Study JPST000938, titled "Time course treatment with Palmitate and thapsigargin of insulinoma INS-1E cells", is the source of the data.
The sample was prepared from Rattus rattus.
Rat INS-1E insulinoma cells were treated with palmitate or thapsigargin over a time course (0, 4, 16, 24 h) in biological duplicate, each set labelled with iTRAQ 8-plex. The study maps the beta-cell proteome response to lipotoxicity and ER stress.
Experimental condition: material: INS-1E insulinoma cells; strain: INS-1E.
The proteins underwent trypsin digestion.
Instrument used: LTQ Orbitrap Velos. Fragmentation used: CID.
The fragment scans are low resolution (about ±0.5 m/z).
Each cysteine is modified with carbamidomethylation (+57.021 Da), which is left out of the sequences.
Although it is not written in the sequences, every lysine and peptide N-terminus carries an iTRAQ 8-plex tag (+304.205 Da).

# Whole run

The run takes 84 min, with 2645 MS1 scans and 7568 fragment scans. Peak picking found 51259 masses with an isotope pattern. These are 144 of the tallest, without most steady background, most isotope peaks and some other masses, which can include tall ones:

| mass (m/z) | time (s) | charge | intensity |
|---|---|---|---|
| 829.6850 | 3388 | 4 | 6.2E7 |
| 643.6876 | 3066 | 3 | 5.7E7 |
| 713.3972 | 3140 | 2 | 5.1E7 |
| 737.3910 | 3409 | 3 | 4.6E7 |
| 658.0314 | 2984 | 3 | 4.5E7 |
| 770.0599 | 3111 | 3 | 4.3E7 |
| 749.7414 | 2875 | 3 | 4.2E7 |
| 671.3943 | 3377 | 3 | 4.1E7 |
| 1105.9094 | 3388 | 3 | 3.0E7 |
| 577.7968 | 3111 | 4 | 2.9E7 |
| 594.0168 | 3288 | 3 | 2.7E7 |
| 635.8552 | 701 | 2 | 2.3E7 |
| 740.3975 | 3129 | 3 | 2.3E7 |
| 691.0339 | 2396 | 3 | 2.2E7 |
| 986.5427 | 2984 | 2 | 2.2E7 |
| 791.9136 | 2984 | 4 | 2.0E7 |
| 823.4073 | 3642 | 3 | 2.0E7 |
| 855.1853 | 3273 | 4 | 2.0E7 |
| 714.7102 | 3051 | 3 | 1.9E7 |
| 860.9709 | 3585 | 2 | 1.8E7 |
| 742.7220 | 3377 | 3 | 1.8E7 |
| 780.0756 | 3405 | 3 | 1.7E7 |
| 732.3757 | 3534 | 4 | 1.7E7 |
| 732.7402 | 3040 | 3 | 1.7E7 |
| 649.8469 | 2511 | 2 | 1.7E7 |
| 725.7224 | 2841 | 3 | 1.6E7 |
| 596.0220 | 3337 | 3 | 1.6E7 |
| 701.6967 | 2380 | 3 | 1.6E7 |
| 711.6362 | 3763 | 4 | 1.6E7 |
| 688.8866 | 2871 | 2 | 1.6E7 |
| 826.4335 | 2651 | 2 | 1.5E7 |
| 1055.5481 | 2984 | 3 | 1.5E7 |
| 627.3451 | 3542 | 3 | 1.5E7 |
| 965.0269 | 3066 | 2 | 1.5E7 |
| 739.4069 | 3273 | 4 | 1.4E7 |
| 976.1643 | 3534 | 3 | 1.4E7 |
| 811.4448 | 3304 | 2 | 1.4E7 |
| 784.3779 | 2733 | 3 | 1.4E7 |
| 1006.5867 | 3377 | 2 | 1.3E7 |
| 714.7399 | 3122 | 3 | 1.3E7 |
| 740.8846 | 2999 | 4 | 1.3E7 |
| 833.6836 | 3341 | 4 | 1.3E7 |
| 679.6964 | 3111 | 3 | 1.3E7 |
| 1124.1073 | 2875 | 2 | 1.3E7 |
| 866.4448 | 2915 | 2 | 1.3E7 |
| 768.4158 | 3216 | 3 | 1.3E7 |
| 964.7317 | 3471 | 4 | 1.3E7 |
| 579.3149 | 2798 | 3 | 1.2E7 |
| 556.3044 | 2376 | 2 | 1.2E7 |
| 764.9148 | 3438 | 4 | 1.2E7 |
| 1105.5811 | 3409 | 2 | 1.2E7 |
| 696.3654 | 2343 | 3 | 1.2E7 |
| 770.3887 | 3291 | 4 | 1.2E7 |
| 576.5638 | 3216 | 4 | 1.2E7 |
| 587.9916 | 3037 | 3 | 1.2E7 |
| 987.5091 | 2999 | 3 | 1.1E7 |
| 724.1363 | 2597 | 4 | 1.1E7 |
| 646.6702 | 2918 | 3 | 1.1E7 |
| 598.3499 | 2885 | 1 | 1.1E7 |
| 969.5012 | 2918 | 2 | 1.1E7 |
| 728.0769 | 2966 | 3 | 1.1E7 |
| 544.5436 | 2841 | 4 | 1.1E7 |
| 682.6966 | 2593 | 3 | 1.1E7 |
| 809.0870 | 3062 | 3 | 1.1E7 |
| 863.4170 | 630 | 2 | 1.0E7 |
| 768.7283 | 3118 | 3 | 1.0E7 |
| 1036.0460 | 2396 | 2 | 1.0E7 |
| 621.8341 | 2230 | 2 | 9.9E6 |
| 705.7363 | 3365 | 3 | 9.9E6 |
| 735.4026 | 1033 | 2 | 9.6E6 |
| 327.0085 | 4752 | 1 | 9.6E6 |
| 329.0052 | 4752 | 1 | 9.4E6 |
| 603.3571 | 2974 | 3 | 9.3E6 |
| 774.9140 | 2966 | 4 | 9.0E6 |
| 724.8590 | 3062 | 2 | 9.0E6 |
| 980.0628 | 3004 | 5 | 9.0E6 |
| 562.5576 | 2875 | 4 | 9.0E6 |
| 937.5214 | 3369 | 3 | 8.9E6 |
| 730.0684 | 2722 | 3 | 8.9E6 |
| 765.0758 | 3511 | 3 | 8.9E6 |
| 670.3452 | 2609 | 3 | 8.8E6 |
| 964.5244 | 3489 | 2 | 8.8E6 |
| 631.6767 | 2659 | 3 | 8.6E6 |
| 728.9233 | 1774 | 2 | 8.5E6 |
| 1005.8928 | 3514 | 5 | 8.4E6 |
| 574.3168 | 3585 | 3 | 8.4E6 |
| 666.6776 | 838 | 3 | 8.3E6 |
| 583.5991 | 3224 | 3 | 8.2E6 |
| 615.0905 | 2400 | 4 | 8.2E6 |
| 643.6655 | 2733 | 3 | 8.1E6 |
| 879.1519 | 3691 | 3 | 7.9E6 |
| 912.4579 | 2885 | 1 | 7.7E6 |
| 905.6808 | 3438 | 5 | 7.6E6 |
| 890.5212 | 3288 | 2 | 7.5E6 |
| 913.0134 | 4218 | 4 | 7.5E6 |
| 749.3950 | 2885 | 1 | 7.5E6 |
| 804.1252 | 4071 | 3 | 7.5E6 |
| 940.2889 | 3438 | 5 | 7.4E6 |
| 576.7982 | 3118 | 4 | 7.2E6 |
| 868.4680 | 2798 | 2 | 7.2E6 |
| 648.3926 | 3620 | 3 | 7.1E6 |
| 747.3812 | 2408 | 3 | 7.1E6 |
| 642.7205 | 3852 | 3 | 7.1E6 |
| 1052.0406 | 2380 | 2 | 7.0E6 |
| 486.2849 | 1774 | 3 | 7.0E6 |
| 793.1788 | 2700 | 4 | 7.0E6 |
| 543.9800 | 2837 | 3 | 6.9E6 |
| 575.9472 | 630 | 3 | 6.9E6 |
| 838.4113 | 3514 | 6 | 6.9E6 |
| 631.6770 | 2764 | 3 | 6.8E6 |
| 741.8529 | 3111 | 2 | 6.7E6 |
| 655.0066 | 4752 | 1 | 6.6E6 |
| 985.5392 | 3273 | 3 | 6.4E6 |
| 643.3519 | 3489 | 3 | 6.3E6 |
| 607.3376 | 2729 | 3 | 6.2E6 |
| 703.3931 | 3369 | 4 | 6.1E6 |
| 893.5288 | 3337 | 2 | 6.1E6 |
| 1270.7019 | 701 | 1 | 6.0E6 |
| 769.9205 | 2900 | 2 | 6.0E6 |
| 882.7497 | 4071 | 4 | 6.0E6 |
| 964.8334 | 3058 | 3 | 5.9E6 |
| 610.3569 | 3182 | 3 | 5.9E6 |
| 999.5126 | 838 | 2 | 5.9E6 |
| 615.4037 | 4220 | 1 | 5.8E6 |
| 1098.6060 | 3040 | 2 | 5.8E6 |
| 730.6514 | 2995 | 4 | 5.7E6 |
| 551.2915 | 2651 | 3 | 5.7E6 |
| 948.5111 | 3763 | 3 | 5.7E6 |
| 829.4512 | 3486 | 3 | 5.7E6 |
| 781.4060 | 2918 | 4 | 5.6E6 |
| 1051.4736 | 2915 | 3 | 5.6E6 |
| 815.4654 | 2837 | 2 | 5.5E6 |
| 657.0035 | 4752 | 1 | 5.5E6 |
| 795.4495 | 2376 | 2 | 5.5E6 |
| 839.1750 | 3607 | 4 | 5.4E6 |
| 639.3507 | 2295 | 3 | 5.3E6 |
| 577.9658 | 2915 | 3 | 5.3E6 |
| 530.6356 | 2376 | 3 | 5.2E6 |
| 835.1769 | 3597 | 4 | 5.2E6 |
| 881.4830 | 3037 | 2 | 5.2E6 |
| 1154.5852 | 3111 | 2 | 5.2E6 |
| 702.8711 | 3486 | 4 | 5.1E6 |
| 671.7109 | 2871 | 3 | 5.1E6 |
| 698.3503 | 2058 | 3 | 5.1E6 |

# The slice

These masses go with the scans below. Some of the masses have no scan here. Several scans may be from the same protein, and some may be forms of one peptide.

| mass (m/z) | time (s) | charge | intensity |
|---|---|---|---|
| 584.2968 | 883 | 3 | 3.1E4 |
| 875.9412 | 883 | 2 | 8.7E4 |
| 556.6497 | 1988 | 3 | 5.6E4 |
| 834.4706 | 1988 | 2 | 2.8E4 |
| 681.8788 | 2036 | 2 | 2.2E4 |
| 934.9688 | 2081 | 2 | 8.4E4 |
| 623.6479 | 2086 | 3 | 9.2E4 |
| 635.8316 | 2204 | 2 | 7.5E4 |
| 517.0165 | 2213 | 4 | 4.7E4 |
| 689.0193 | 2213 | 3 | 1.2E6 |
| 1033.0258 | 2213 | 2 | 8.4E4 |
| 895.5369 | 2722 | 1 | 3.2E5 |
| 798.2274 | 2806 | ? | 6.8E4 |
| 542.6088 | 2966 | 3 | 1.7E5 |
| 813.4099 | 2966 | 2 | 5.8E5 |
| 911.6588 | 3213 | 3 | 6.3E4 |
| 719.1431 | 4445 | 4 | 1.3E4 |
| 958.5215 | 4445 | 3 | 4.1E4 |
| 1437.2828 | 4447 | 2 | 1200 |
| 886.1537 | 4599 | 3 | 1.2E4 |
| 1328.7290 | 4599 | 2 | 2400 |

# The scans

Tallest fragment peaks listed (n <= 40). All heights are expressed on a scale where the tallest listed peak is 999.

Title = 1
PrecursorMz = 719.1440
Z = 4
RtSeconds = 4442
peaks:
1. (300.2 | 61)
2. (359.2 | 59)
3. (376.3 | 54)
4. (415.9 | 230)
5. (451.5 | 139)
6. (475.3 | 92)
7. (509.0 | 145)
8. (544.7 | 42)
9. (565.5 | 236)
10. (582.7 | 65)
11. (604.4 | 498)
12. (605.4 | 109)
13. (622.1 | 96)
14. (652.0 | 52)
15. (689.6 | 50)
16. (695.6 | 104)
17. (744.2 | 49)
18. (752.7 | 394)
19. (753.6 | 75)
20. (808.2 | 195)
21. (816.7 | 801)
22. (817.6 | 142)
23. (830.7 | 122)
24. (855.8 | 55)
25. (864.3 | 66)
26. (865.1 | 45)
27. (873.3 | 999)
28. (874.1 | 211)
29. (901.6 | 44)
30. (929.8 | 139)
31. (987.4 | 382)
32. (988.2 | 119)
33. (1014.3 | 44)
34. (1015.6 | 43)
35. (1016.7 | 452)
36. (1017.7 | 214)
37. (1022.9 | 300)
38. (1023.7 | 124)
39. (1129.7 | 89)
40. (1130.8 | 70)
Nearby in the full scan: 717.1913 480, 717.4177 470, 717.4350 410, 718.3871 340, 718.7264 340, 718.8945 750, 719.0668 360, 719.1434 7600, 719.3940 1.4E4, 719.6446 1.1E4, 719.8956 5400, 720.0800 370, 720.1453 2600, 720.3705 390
Sequence: AVEILADIIQNSTLGEAEIERER
Match probability: 0.99
Competing matches: none
Identified fragments: 652.0 y11 2+ | 695.6 y12 2+ | 752.7 y13 2+ | 816.7 y14 2+ | 873.3 y15 2+ | 929.8 y16 2+ | 987.4 y17 2+ | 1022.9 y18 2+ | 376.3 b1 | 475.3 b2 | 604.4 b3 | 830.7 b5 | 415.9 b5 2+ | 901.6 b6 | 451.5 b6 2+ | 1016.7 b7 | 509.0 b7 2+ | 1129.7 b8 | 565.5 b8 2+ | 622.1 b9 2+ | 689.6 a4 | 605.4 b3 isotope | 1017.7 b7 isotope | 1130.8 b8 isotope

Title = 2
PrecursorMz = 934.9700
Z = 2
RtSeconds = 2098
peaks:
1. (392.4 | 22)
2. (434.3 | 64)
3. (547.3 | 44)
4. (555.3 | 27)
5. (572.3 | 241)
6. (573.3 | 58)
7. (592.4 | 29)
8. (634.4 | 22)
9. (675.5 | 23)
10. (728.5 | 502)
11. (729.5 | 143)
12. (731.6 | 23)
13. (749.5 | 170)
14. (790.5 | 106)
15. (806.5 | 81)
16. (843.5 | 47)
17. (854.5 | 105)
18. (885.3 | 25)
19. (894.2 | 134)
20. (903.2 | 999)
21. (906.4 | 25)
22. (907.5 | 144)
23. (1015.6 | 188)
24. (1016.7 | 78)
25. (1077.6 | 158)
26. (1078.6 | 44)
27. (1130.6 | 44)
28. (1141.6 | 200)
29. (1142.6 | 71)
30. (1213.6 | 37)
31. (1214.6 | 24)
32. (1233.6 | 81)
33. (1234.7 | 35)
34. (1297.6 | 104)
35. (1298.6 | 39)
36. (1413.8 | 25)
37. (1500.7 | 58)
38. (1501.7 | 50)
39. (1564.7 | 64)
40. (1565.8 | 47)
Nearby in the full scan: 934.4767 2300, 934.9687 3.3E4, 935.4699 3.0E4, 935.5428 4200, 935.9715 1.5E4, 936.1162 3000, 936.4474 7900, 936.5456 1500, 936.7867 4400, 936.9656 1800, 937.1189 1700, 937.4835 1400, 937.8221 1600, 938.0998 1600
Sequence: SSLM[+15.9949]DTADGVPVNSR
Match probability: 0.99
Competing matches: none
Identified fragments: 572.3 y5 | 728.5 y7 | 843.5 y8 | 1015.6 y10 | 1130.6 y11 | 392.4 b1 | 592.4 b3 | 854.5 b5 | 1141.6 b8 | 1297.6 b10 | 555.3 y5-NH3 | 573.3 y5 isotope | 729.5 y7 isotope | 1016.7 y10 isotope | 1142.6 b8 isotope | 1298.6 b10 isotope

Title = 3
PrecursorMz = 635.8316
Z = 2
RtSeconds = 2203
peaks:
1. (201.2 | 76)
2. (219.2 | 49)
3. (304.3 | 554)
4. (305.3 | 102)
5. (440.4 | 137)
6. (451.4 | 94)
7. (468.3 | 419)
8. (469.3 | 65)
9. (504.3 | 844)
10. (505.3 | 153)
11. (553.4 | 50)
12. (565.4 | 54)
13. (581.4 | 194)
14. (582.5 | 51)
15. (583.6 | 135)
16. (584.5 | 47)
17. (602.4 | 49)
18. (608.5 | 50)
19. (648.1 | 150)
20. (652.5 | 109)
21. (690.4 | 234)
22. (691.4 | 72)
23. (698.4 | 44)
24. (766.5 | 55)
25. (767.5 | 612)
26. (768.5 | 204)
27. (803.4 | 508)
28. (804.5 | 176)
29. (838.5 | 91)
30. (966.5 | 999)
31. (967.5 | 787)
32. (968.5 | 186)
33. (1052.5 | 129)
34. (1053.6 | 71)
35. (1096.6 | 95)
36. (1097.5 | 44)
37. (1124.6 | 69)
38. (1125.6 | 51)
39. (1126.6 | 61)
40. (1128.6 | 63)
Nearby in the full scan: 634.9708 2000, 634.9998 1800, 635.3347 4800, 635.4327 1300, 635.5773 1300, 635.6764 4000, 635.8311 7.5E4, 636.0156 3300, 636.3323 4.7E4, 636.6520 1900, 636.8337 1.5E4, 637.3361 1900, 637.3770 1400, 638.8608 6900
Sequence: YLADAEER
Match probability: 0.99
Competing matches: none
Identified fragments: 304.3 y2 | 504.3 y4 | 690.4 y6 | 803.4 y7 | 468.3 b1 | 581.4 b2 | 652.5 b3 | 767.5 b4 | 838.5 b5 | 1096.6 b7 | 602.4 y5-NH3 | 440.4 a1 | 553.4 a2 | 469.3 b1 isotope | 505.3 y4 isotope | 582.5 b2 isotope | 691.4 y6 isotope | 768.5 b4 isotope | 804.5 y7 isotope | 1097.5 b7 isotope

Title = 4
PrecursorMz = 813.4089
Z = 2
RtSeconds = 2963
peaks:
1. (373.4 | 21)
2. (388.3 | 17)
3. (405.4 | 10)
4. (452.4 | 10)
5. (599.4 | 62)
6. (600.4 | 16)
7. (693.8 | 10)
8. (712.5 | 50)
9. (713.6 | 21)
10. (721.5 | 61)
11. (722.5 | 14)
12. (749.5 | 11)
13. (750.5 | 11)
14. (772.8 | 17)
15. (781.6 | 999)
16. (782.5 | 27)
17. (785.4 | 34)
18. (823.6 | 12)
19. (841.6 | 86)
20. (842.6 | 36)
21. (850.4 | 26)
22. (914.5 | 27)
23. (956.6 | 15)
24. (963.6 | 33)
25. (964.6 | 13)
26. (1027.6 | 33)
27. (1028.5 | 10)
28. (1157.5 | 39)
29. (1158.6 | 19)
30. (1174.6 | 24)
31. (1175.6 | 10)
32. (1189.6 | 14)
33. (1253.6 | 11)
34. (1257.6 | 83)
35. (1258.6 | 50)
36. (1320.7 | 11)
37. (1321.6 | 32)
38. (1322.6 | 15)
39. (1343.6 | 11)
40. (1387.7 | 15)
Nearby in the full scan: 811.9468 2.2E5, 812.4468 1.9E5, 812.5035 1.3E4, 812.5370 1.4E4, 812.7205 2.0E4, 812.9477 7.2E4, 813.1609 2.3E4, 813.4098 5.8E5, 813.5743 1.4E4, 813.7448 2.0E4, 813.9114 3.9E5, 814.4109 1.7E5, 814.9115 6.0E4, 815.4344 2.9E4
Sequence: M[+15.9949]W[+31.9898]DELPEVVR
Match probability: 0.90
Competing matches: none
Identified fragments: 373.4 y3 | 599.4 y5 | 712.5 y6 | 841.6 y7 | 1174.6 y9 | 452.4 b1 | 785.4 b3 | 914.5 b4 | 1027.6 b5 | 1157.5 y9-NH3 | 600.4 y5 isotope | 713.6 y6 isotope | 842.6 y7 isotope | 1028.5 b5 isotope | 1158.6 y9-NH3 isotope | 1175.6 y9 isotope

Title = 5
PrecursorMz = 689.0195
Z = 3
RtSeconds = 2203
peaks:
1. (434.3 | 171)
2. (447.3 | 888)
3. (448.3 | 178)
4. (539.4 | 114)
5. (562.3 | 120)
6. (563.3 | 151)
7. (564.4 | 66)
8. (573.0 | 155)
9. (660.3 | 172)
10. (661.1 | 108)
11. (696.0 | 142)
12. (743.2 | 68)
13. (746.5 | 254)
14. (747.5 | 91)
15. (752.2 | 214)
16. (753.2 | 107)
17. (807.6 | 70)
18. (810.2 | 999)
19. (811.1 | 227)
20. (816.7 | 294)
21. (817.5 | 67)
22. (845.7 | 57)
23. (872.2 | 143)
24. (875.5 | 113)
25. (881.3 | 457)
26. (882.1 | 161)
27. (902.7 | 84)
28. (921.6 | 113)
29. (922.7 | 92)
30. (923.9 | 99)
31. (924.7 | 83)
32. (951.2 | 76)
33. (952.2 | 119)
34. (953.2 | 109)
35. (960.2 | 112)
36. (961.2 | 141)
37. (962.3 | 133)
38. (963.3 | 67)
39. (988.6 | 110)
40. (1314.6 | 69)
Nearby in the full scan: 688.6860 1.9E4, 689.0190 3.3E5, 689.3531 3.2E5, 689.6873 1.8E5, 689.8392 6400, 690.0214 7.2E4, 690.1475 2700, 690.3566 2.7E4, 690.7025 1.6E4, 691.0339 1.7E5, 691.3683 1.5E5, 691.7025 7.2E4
Sequence: EEQTERLEALDANSR
Match probability: 0.99
Competing matches: none
Identified fragments: 447.3 y4 | 562.3 y5 | 746.5 y7 | 875.5 y8 | 988.6 y9 | 573.0 y10 2+ | 816.7 y14 2+ | 434.3 b1 | 563.3 b2 | 921.6 b5 | 539.4 b6 2+ | 660.3 b8 2+ | 696.0 b9 2+ | 810.2 b11 2+ | 845.7 b12 2+ | 902.7 b13 2+ | 807.6 y14-H2O 2+ | 752.2 y13 2+ or b10 2+ | 448.3 y4 isotope | 564.4 b2 isotope | 747.5 y7 isotope

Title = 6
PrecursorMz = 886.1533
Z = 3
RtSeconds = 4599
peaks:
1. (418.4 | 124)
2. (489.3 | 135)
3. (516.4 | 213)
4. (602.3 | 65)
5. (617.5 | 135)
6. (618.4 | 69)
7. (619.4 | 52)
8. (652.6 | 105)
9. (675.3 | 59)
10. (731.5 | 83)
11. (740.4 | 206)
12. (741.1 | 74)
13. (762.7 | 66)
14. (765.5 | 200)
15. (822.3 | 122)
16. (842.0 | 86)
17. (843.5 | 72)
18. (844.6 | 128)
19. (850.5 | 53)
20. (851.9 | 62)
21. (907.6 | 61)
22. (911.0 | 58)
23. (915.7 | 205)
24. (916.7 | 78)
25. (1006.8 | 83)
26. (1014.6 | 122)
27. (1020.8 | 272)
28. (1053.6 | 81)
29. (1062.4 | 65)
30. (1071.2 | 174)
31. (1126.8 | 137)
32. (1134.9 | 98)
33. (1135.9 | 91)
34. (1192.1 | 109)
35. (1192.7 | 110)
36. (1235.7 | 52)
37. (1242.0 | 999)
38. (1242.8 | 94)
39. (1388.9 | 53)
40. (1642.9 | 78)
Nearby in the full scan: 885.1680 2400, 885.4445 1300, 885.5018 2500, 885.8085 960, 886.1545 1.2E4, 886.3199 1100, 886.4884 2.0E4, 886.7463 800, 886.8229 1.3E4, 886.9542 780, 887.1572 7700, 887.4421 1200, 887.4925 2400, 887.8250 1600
Sequence: LAYLLQQTDEYVANLTELVR
Match probability: 0.99
Competing matches: none
Identified fragments: 516.4 y4 | 617.5 y5 | 844.6 y7 | 915.7 y8 | 1014.6 y9 | 418.4 b1 | 489.3 b2 | 652.6 b3 | 765.5 b4 | 1006.8 b6 | 1134.9 b7 | 1235.7 b8 | 740.4 b10 2+ | 1642.9 b11 | 822.3 b11 2+ | 1020.8 b15 2+ | 1071.2 b16 2+ | 1192.1 b18 2+ | 1242.0 b19 2+ | 731.5 b10-H2O 2+ | 1062.4 b16-H2O 2+ | 1126.8 b17-H2O 2+ | 618.4 y5 isotope | 916.7 y8 isotope

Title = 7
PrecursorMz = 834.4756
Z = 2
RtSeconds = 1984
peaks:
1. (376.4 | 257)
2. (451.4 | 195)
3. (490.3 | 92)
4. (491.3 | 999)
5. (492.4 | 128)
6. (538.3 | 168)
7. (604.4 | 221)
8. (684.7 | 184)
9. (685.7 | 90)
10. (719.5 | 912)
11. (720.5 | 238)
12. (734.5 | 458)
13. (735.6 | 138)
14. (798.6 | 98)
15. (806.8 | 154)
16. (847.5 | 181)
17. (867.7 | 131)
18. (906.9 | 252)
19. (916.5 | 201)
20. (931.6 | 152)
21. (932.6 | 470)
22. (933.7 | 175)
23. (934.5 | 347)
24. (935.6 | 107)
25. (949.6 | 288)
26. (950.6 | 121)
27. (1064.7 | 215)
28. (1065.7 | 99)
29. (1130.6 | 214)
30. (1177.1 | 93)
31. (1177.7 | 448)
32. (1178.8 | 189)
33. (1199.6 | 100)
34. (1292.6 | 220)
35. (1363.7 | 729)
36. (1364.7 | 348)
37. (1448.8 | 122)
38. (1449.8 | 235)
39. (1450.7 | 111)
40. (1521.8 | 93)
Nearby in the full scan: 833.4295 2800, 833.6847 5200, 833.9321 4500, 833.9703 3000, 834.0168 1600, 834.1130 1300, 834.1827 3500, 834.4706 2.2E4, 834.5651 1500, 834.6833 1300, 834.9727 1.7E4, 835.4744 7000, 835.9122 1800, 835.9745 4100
Sequence: ADIDQSPVSK
Match probability: 0.99
Competing matches: none
Identified fragments: 451.4 y1 | 538.3 y2 | 734.5 y4 | 949.6 y6 | 1064.7 y7 | 1177.7 y8 | 1292.6 y9 | 376.4 b1 | 491.3 b2 | 604.4 b3 | 719.5 b4 | 847.5 b5 | 934.5 b6 | 1130.6 b8 | 931.6 y6-H2O | 916.5 b6-H2O | 1199.6 b9-H2O | 492.4 b2 isotope | 720.5 b4 isotope | 735.6 y4 isotope | 935.6 b6 isotope | 950.6 y6 isotope | 1065.7 y7 isotope | 1178.8 y8 isotope

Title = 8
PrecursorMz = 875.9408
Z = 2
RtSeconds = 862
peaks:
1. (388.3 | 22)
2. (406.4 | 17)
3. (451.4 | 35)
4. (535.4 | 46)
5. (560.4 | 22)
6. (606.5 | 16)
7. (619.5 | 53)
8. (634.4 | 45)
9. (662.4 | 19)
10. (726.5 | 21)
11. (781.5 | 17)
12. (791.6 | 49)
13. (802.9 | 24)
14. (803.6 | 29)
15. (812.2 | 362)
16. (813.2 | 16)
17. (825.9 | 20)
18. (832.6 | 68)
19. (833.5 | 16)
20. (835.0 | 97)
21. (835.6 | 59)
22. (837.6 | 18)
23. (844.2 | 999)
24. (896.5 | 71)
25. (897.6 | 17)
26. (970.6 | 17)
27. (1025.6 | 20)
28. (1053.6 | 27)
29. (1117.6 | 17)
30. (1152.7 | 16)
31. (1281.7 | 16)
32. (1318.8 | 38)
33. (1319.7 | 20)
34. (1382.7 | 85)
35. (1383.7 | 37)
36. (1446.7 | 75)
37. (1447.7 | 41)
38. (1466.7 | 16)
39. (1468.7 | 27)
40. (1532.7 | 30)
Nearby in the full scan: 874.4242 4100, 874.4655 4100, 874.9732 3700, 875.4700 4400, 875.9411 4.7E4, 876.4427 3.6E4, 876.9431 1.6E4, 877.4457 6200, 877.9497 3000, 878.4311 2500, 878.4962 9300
Sequence: TEVM[+15.9949]DEM[+15.9949]QK
Match probability: 0.90
Competing matches: none
Identified fragments: 451.4 y1 | 726.5 y3 | 406.4 b1 | 535.4 b2 | 634.4 b3 | 781.5 b4 | 896.5 b5 | 1025.6 b6 | 606.5 a3 | 897.6 b5 isotope

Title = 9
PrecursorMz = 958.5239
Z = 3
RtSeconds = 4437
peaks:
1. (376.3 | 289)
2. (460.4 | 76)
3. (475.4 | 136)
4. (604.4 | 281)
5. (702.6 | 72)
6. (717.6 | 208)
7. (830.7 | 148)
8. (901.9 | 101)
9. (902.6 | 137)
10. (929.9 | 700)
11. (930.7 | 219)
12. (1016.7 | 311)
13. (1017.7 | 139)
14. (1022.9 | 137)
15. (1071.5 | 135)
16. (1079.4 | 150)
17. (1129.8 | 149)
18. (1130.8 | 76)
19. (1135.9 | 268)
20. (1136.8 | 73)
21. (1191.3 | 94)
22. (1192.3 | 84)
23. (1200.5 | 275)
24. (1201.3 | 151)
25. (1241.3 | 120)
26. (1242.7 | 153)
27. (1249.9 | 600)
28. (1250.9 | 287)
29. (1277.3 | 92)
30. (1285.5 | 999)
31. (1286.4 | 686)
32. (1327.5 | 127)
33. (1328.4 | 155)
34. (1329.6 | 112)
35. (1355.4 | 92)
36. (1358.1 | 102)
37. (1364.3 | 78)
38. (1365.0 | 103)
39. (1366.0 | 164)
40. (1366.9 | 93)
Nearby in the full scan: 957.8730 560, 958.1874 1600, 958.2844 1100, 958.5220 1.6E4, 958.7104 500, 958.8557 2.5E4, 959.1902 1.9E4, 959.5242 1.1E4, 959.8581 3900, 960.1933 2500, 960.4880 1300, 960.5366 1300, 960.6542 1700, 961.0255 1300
The same neutral mass as scan 1, in a different charge state and at about the same time. The peaks in common include scan 1's b1, b2, b3, b5, b7, b8, y16 2+ and y18 2+.
Sequence: AVEILADIIQNSTLGEAEIERER
Match probability: 0.99
Competing matches: none
Identified fragments: 460.4 y3 | 702.6 y5 | 902.6 y7 | 929.9 y16 2+ | 1022.9 y18 2+ | 1079.4 y19 2+ | 1135.9 y20 2+ | 1200.5 y21 2+ | 1249.9 y22 2+ | 376.3 b1 | 475.4 b2 | 604.4 b3 | 717.6 b4 | 830.7 b5 | 1016.7 b7 | 1129.8 b8 | 1242.7 b9 | 1285.5 b21 2+ | 1071.5 y9-NH3 | 1191.3 y21-H2O 2+ | 1017.7 b7 isotope | 1130.8 b8 isotope

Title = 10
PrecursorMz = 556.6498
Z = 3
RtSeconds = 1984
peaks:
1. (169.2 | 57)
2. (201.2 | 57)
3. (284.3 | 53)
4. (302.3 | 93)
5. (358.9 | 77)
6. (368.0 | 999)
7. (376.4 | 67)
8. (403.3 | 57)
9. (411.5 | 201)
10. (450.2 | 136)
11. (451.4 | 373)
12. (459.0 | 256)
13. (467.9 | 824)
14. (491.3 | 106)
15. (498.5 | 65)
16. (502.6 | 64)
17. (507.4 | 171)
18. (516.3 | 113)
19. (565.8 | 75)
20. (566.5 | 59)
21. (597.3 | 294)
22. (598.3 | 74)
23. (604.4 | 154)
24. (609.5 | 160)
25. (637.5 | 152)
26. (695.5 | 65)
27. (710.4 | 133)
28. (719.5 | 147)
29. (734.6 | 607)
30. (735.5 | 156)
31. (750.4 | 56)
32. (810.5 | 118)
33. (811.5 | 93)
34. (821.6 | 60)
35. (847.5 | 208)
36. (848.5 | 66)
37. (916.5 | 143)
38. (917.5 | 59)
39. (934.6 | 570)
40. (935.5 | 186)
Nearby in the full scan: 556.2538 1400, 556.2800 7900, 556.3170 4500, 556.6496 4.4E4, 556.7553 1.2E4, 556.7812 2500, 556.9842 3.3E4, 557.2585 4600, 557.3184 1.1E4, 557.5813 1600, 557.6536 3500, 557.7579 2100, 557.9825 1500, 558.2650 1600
The same neutral mass as scan 7, at another charge and at about the same time. Recurring here: that scan's b1, b2, b3, b4, b5, b6, y1 and y4.
Sequence: ADIDQSPVSK
Match probability: 0.99
Competing matches: none
Identified fragments: 451.4 y1 | 637.5 y3 | 734.6 y4 | 368.0 y4 2+ | 821.6 y5 | 411.5 y5 2+ | 376.4 b1 | 491.3 b2 | 604.4 b3 | 719.5 b4 | 847.5 b5 | 934.6 b6 | 467.9 b6 2+ | 516.3 b7 2+ | 565.8 b8 2+ | 609.5 b9 2+ | 916.5 b6-H2O | 459.0 b6-H2O 2+ | 507.4 b7-H2O 2+ | 735.5 y4 isotope | 848.5 b5 isotope | 935.5 b6 isotope

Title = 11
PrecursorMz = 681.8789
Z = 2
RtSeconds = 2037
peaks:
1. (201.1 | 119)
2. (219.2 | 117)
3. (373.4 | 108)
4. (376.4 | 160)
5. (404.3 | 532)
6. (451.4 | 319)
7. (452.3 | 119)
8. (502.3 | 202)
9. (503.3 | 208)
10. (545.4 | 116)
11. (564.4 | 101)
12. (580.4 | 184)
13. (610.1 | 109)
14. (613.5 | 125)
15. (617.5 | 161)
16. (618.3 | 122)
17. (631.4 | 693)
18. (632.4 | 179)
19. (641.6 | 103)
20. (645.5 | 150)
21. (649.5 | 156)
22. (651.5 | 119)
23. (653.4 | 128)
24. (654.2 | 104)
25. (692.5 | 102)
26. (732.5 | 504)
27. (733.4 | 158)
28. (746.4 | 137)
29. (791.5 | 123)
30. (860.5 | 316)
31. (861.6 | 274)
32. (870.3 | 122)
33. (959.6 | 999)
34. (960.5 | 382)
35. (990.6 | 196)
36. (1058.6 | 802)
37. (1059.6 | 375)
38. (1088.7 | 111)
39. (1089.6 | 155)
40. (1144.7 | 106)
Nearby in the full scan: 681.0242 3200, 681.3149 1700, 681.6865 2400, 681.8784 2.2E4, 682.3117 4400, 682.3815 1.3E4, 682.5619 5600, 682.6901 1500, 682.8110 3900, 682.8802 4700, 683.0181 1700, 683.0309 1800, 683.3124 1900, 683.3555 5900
Sequence: VVNDEEVVR
Match probability: 0.99
Competing matches: none
Identified fragments: 373.4 y3 | 502.3 y4 | 631.4 y5 | 746.4 y6 | 860.5 y7 | 959.6 y8 | 404.3 b1 | 503.3 b2 | 617.5 b3 | 732.5 b4 | 990.6 b6 | 1089.6 b7 | 613.5 y5-H2O | 376.4 a1 | 632.4 y5 isotope | 733.4 b4 isotope | 960.5 y8 isotope

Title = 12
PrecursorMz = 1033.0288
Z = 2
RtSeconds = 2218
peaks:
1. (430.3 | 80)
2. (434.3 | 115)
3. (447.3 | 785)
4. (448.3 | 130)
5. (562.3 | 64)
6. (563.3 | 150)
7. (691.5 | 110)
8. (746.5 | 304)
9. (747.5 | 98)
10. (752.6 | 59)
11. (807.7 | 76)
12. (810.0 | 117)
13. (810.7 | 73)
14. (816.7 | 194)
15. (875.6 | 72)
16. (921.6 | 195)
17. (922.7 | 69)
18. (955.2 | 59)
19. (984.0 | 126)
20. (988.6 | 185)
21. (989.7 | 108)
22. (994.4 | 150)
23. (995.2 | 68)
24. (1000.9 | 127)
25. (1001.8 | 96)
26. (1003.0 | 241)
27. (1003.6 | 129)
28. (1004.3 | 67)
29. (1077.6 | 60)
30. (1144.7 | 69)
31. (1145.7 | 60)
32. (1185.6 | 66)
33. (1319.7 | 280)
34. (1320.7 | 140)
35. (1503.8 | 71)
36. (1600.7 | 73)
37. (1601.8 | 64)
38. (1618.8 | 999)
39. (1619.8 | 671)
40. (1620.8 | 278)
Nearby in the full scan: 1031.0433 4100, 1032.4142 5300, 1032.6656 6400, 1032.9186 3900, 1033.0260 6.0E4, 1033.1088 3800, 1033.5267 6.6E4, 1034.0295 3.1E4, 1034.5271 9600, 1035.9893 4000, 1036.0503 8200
The same neutral mass as scan 5, in a different charge state and at about the same time. The peaks in common include that scan's b5, b11 2+, y4, y5, y7, y8, y9 and y14 2+.
Sequence: EEQTERLEALDANSR
Match probability: 0.99
Competing matches: none
Identified fragments: 447.3 y4 | 562.3 y5 | 746.5 y7 | 875.6 y8 | 988.6 y9 | 1144.7 y10 | 816.7 y14 2+ | 434.3 b1 | 563.3 b2 | 691.5 b3 | 921.6 b5 | 1077.6 b6 | 1319.7 b8 | 1503.8 b10 | 1618.8 b11 | 810.0 b11 2+ | 430.3 y4-NH3 | 807.7 y14-H2O 2+ | 1600.7 b11-H2O | 448.3 y4 isotope | 747.5 y7 isotope | 922.7 b5 isotope | 989.7 y9 isotope | 1145.7 y10 isotope | 1320.7 b8 isotope | 1619.8 b11 isotope

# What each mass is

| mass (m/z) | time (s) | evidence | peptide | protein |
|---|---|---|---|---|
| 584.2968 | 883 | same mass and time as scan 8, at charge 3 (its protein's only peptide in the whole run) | TEVM[+15.9949]DEM[+15.9949]QK | Sik3 (rests on one peptide) |
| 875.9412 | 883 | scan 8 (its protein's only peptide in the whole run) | TEVM[+15.9949]DEM[+15.9949]QK | Sik3 (rests on one peptide) |
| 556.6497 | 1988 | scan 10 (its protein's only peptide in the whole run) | ADIDQSPVSK | Ppig (rests on one peptide) |
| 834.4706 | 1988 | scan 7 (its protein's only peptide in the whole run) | ADIDQSPVSK | Ppig (rests on one peptide) |
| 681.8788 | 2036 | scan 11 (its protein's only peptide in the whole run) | VVNDEEVVR | Utp20 (rests on one peptide) |
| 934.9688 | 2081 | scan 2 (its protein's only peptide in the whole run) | SSLM[+15.9949]DTADGVPVNSR | Dip2b (rests on one peptide) |
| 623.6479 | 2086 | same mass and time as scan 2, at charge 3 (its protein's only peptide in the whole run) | SSLM[+15.9949]DTADGVPVNSR | Dip2b (rests on one peptide) |
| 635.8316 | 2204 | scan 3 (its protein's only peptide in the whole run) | YLADAEER | Otud7b (rests on one peptide) |
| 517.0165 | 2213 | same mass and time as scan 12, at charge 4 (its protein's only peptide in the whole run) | EEQTERLEALDANSR | Clta (rests on one peptide) |
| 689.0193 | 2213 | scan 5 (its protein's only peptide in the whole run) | EEQTERLEALDANSR | Clta (rests on one peptide) |
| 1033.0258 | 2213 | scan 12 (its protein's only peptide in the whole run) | EEQTERLEALDANSR | Clta (rests on one peptide) |
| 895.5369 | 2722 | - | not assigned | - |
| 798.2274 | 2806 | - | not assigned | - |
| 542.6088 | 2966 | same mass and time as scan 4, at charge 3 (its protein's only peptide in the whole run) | M[+15.9949]W[+31.9898]DELPEVVR | Bdh1 (rests on one peptide) |
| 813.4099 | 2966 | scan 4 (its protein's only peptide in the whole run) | M[+15.9949]W[+31.9898]DELPEVVR | Bdh1 (rests on one peptide) |
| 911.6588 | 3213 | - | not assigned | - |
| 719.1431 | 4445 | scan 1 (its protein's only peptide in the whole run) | AVEILADIIQNSTLGEAEIERER | Pmpcb (rests on one peptide) |
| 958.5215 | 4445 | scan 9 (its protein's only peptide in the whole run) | AVEILADIIQNSTLGEAEIERER | Pmpcb (rests on one peptide) |
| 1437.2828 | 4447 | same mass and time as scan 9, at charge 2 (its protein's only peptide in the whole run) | AVEILADIIQNSTLGEAEIERER | Pmpcb (rests on one peptide) |
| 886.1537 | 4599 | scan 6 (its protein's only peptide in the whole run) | LAYLLQQTDEYVANLTELVR | Smarca4 (rests on one peptide) |
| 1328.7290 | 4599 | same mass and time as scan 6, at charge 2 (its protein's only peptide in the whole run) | LAYLLQQTDEYVANLTELVR | Smarca4 (rests on one peptide) |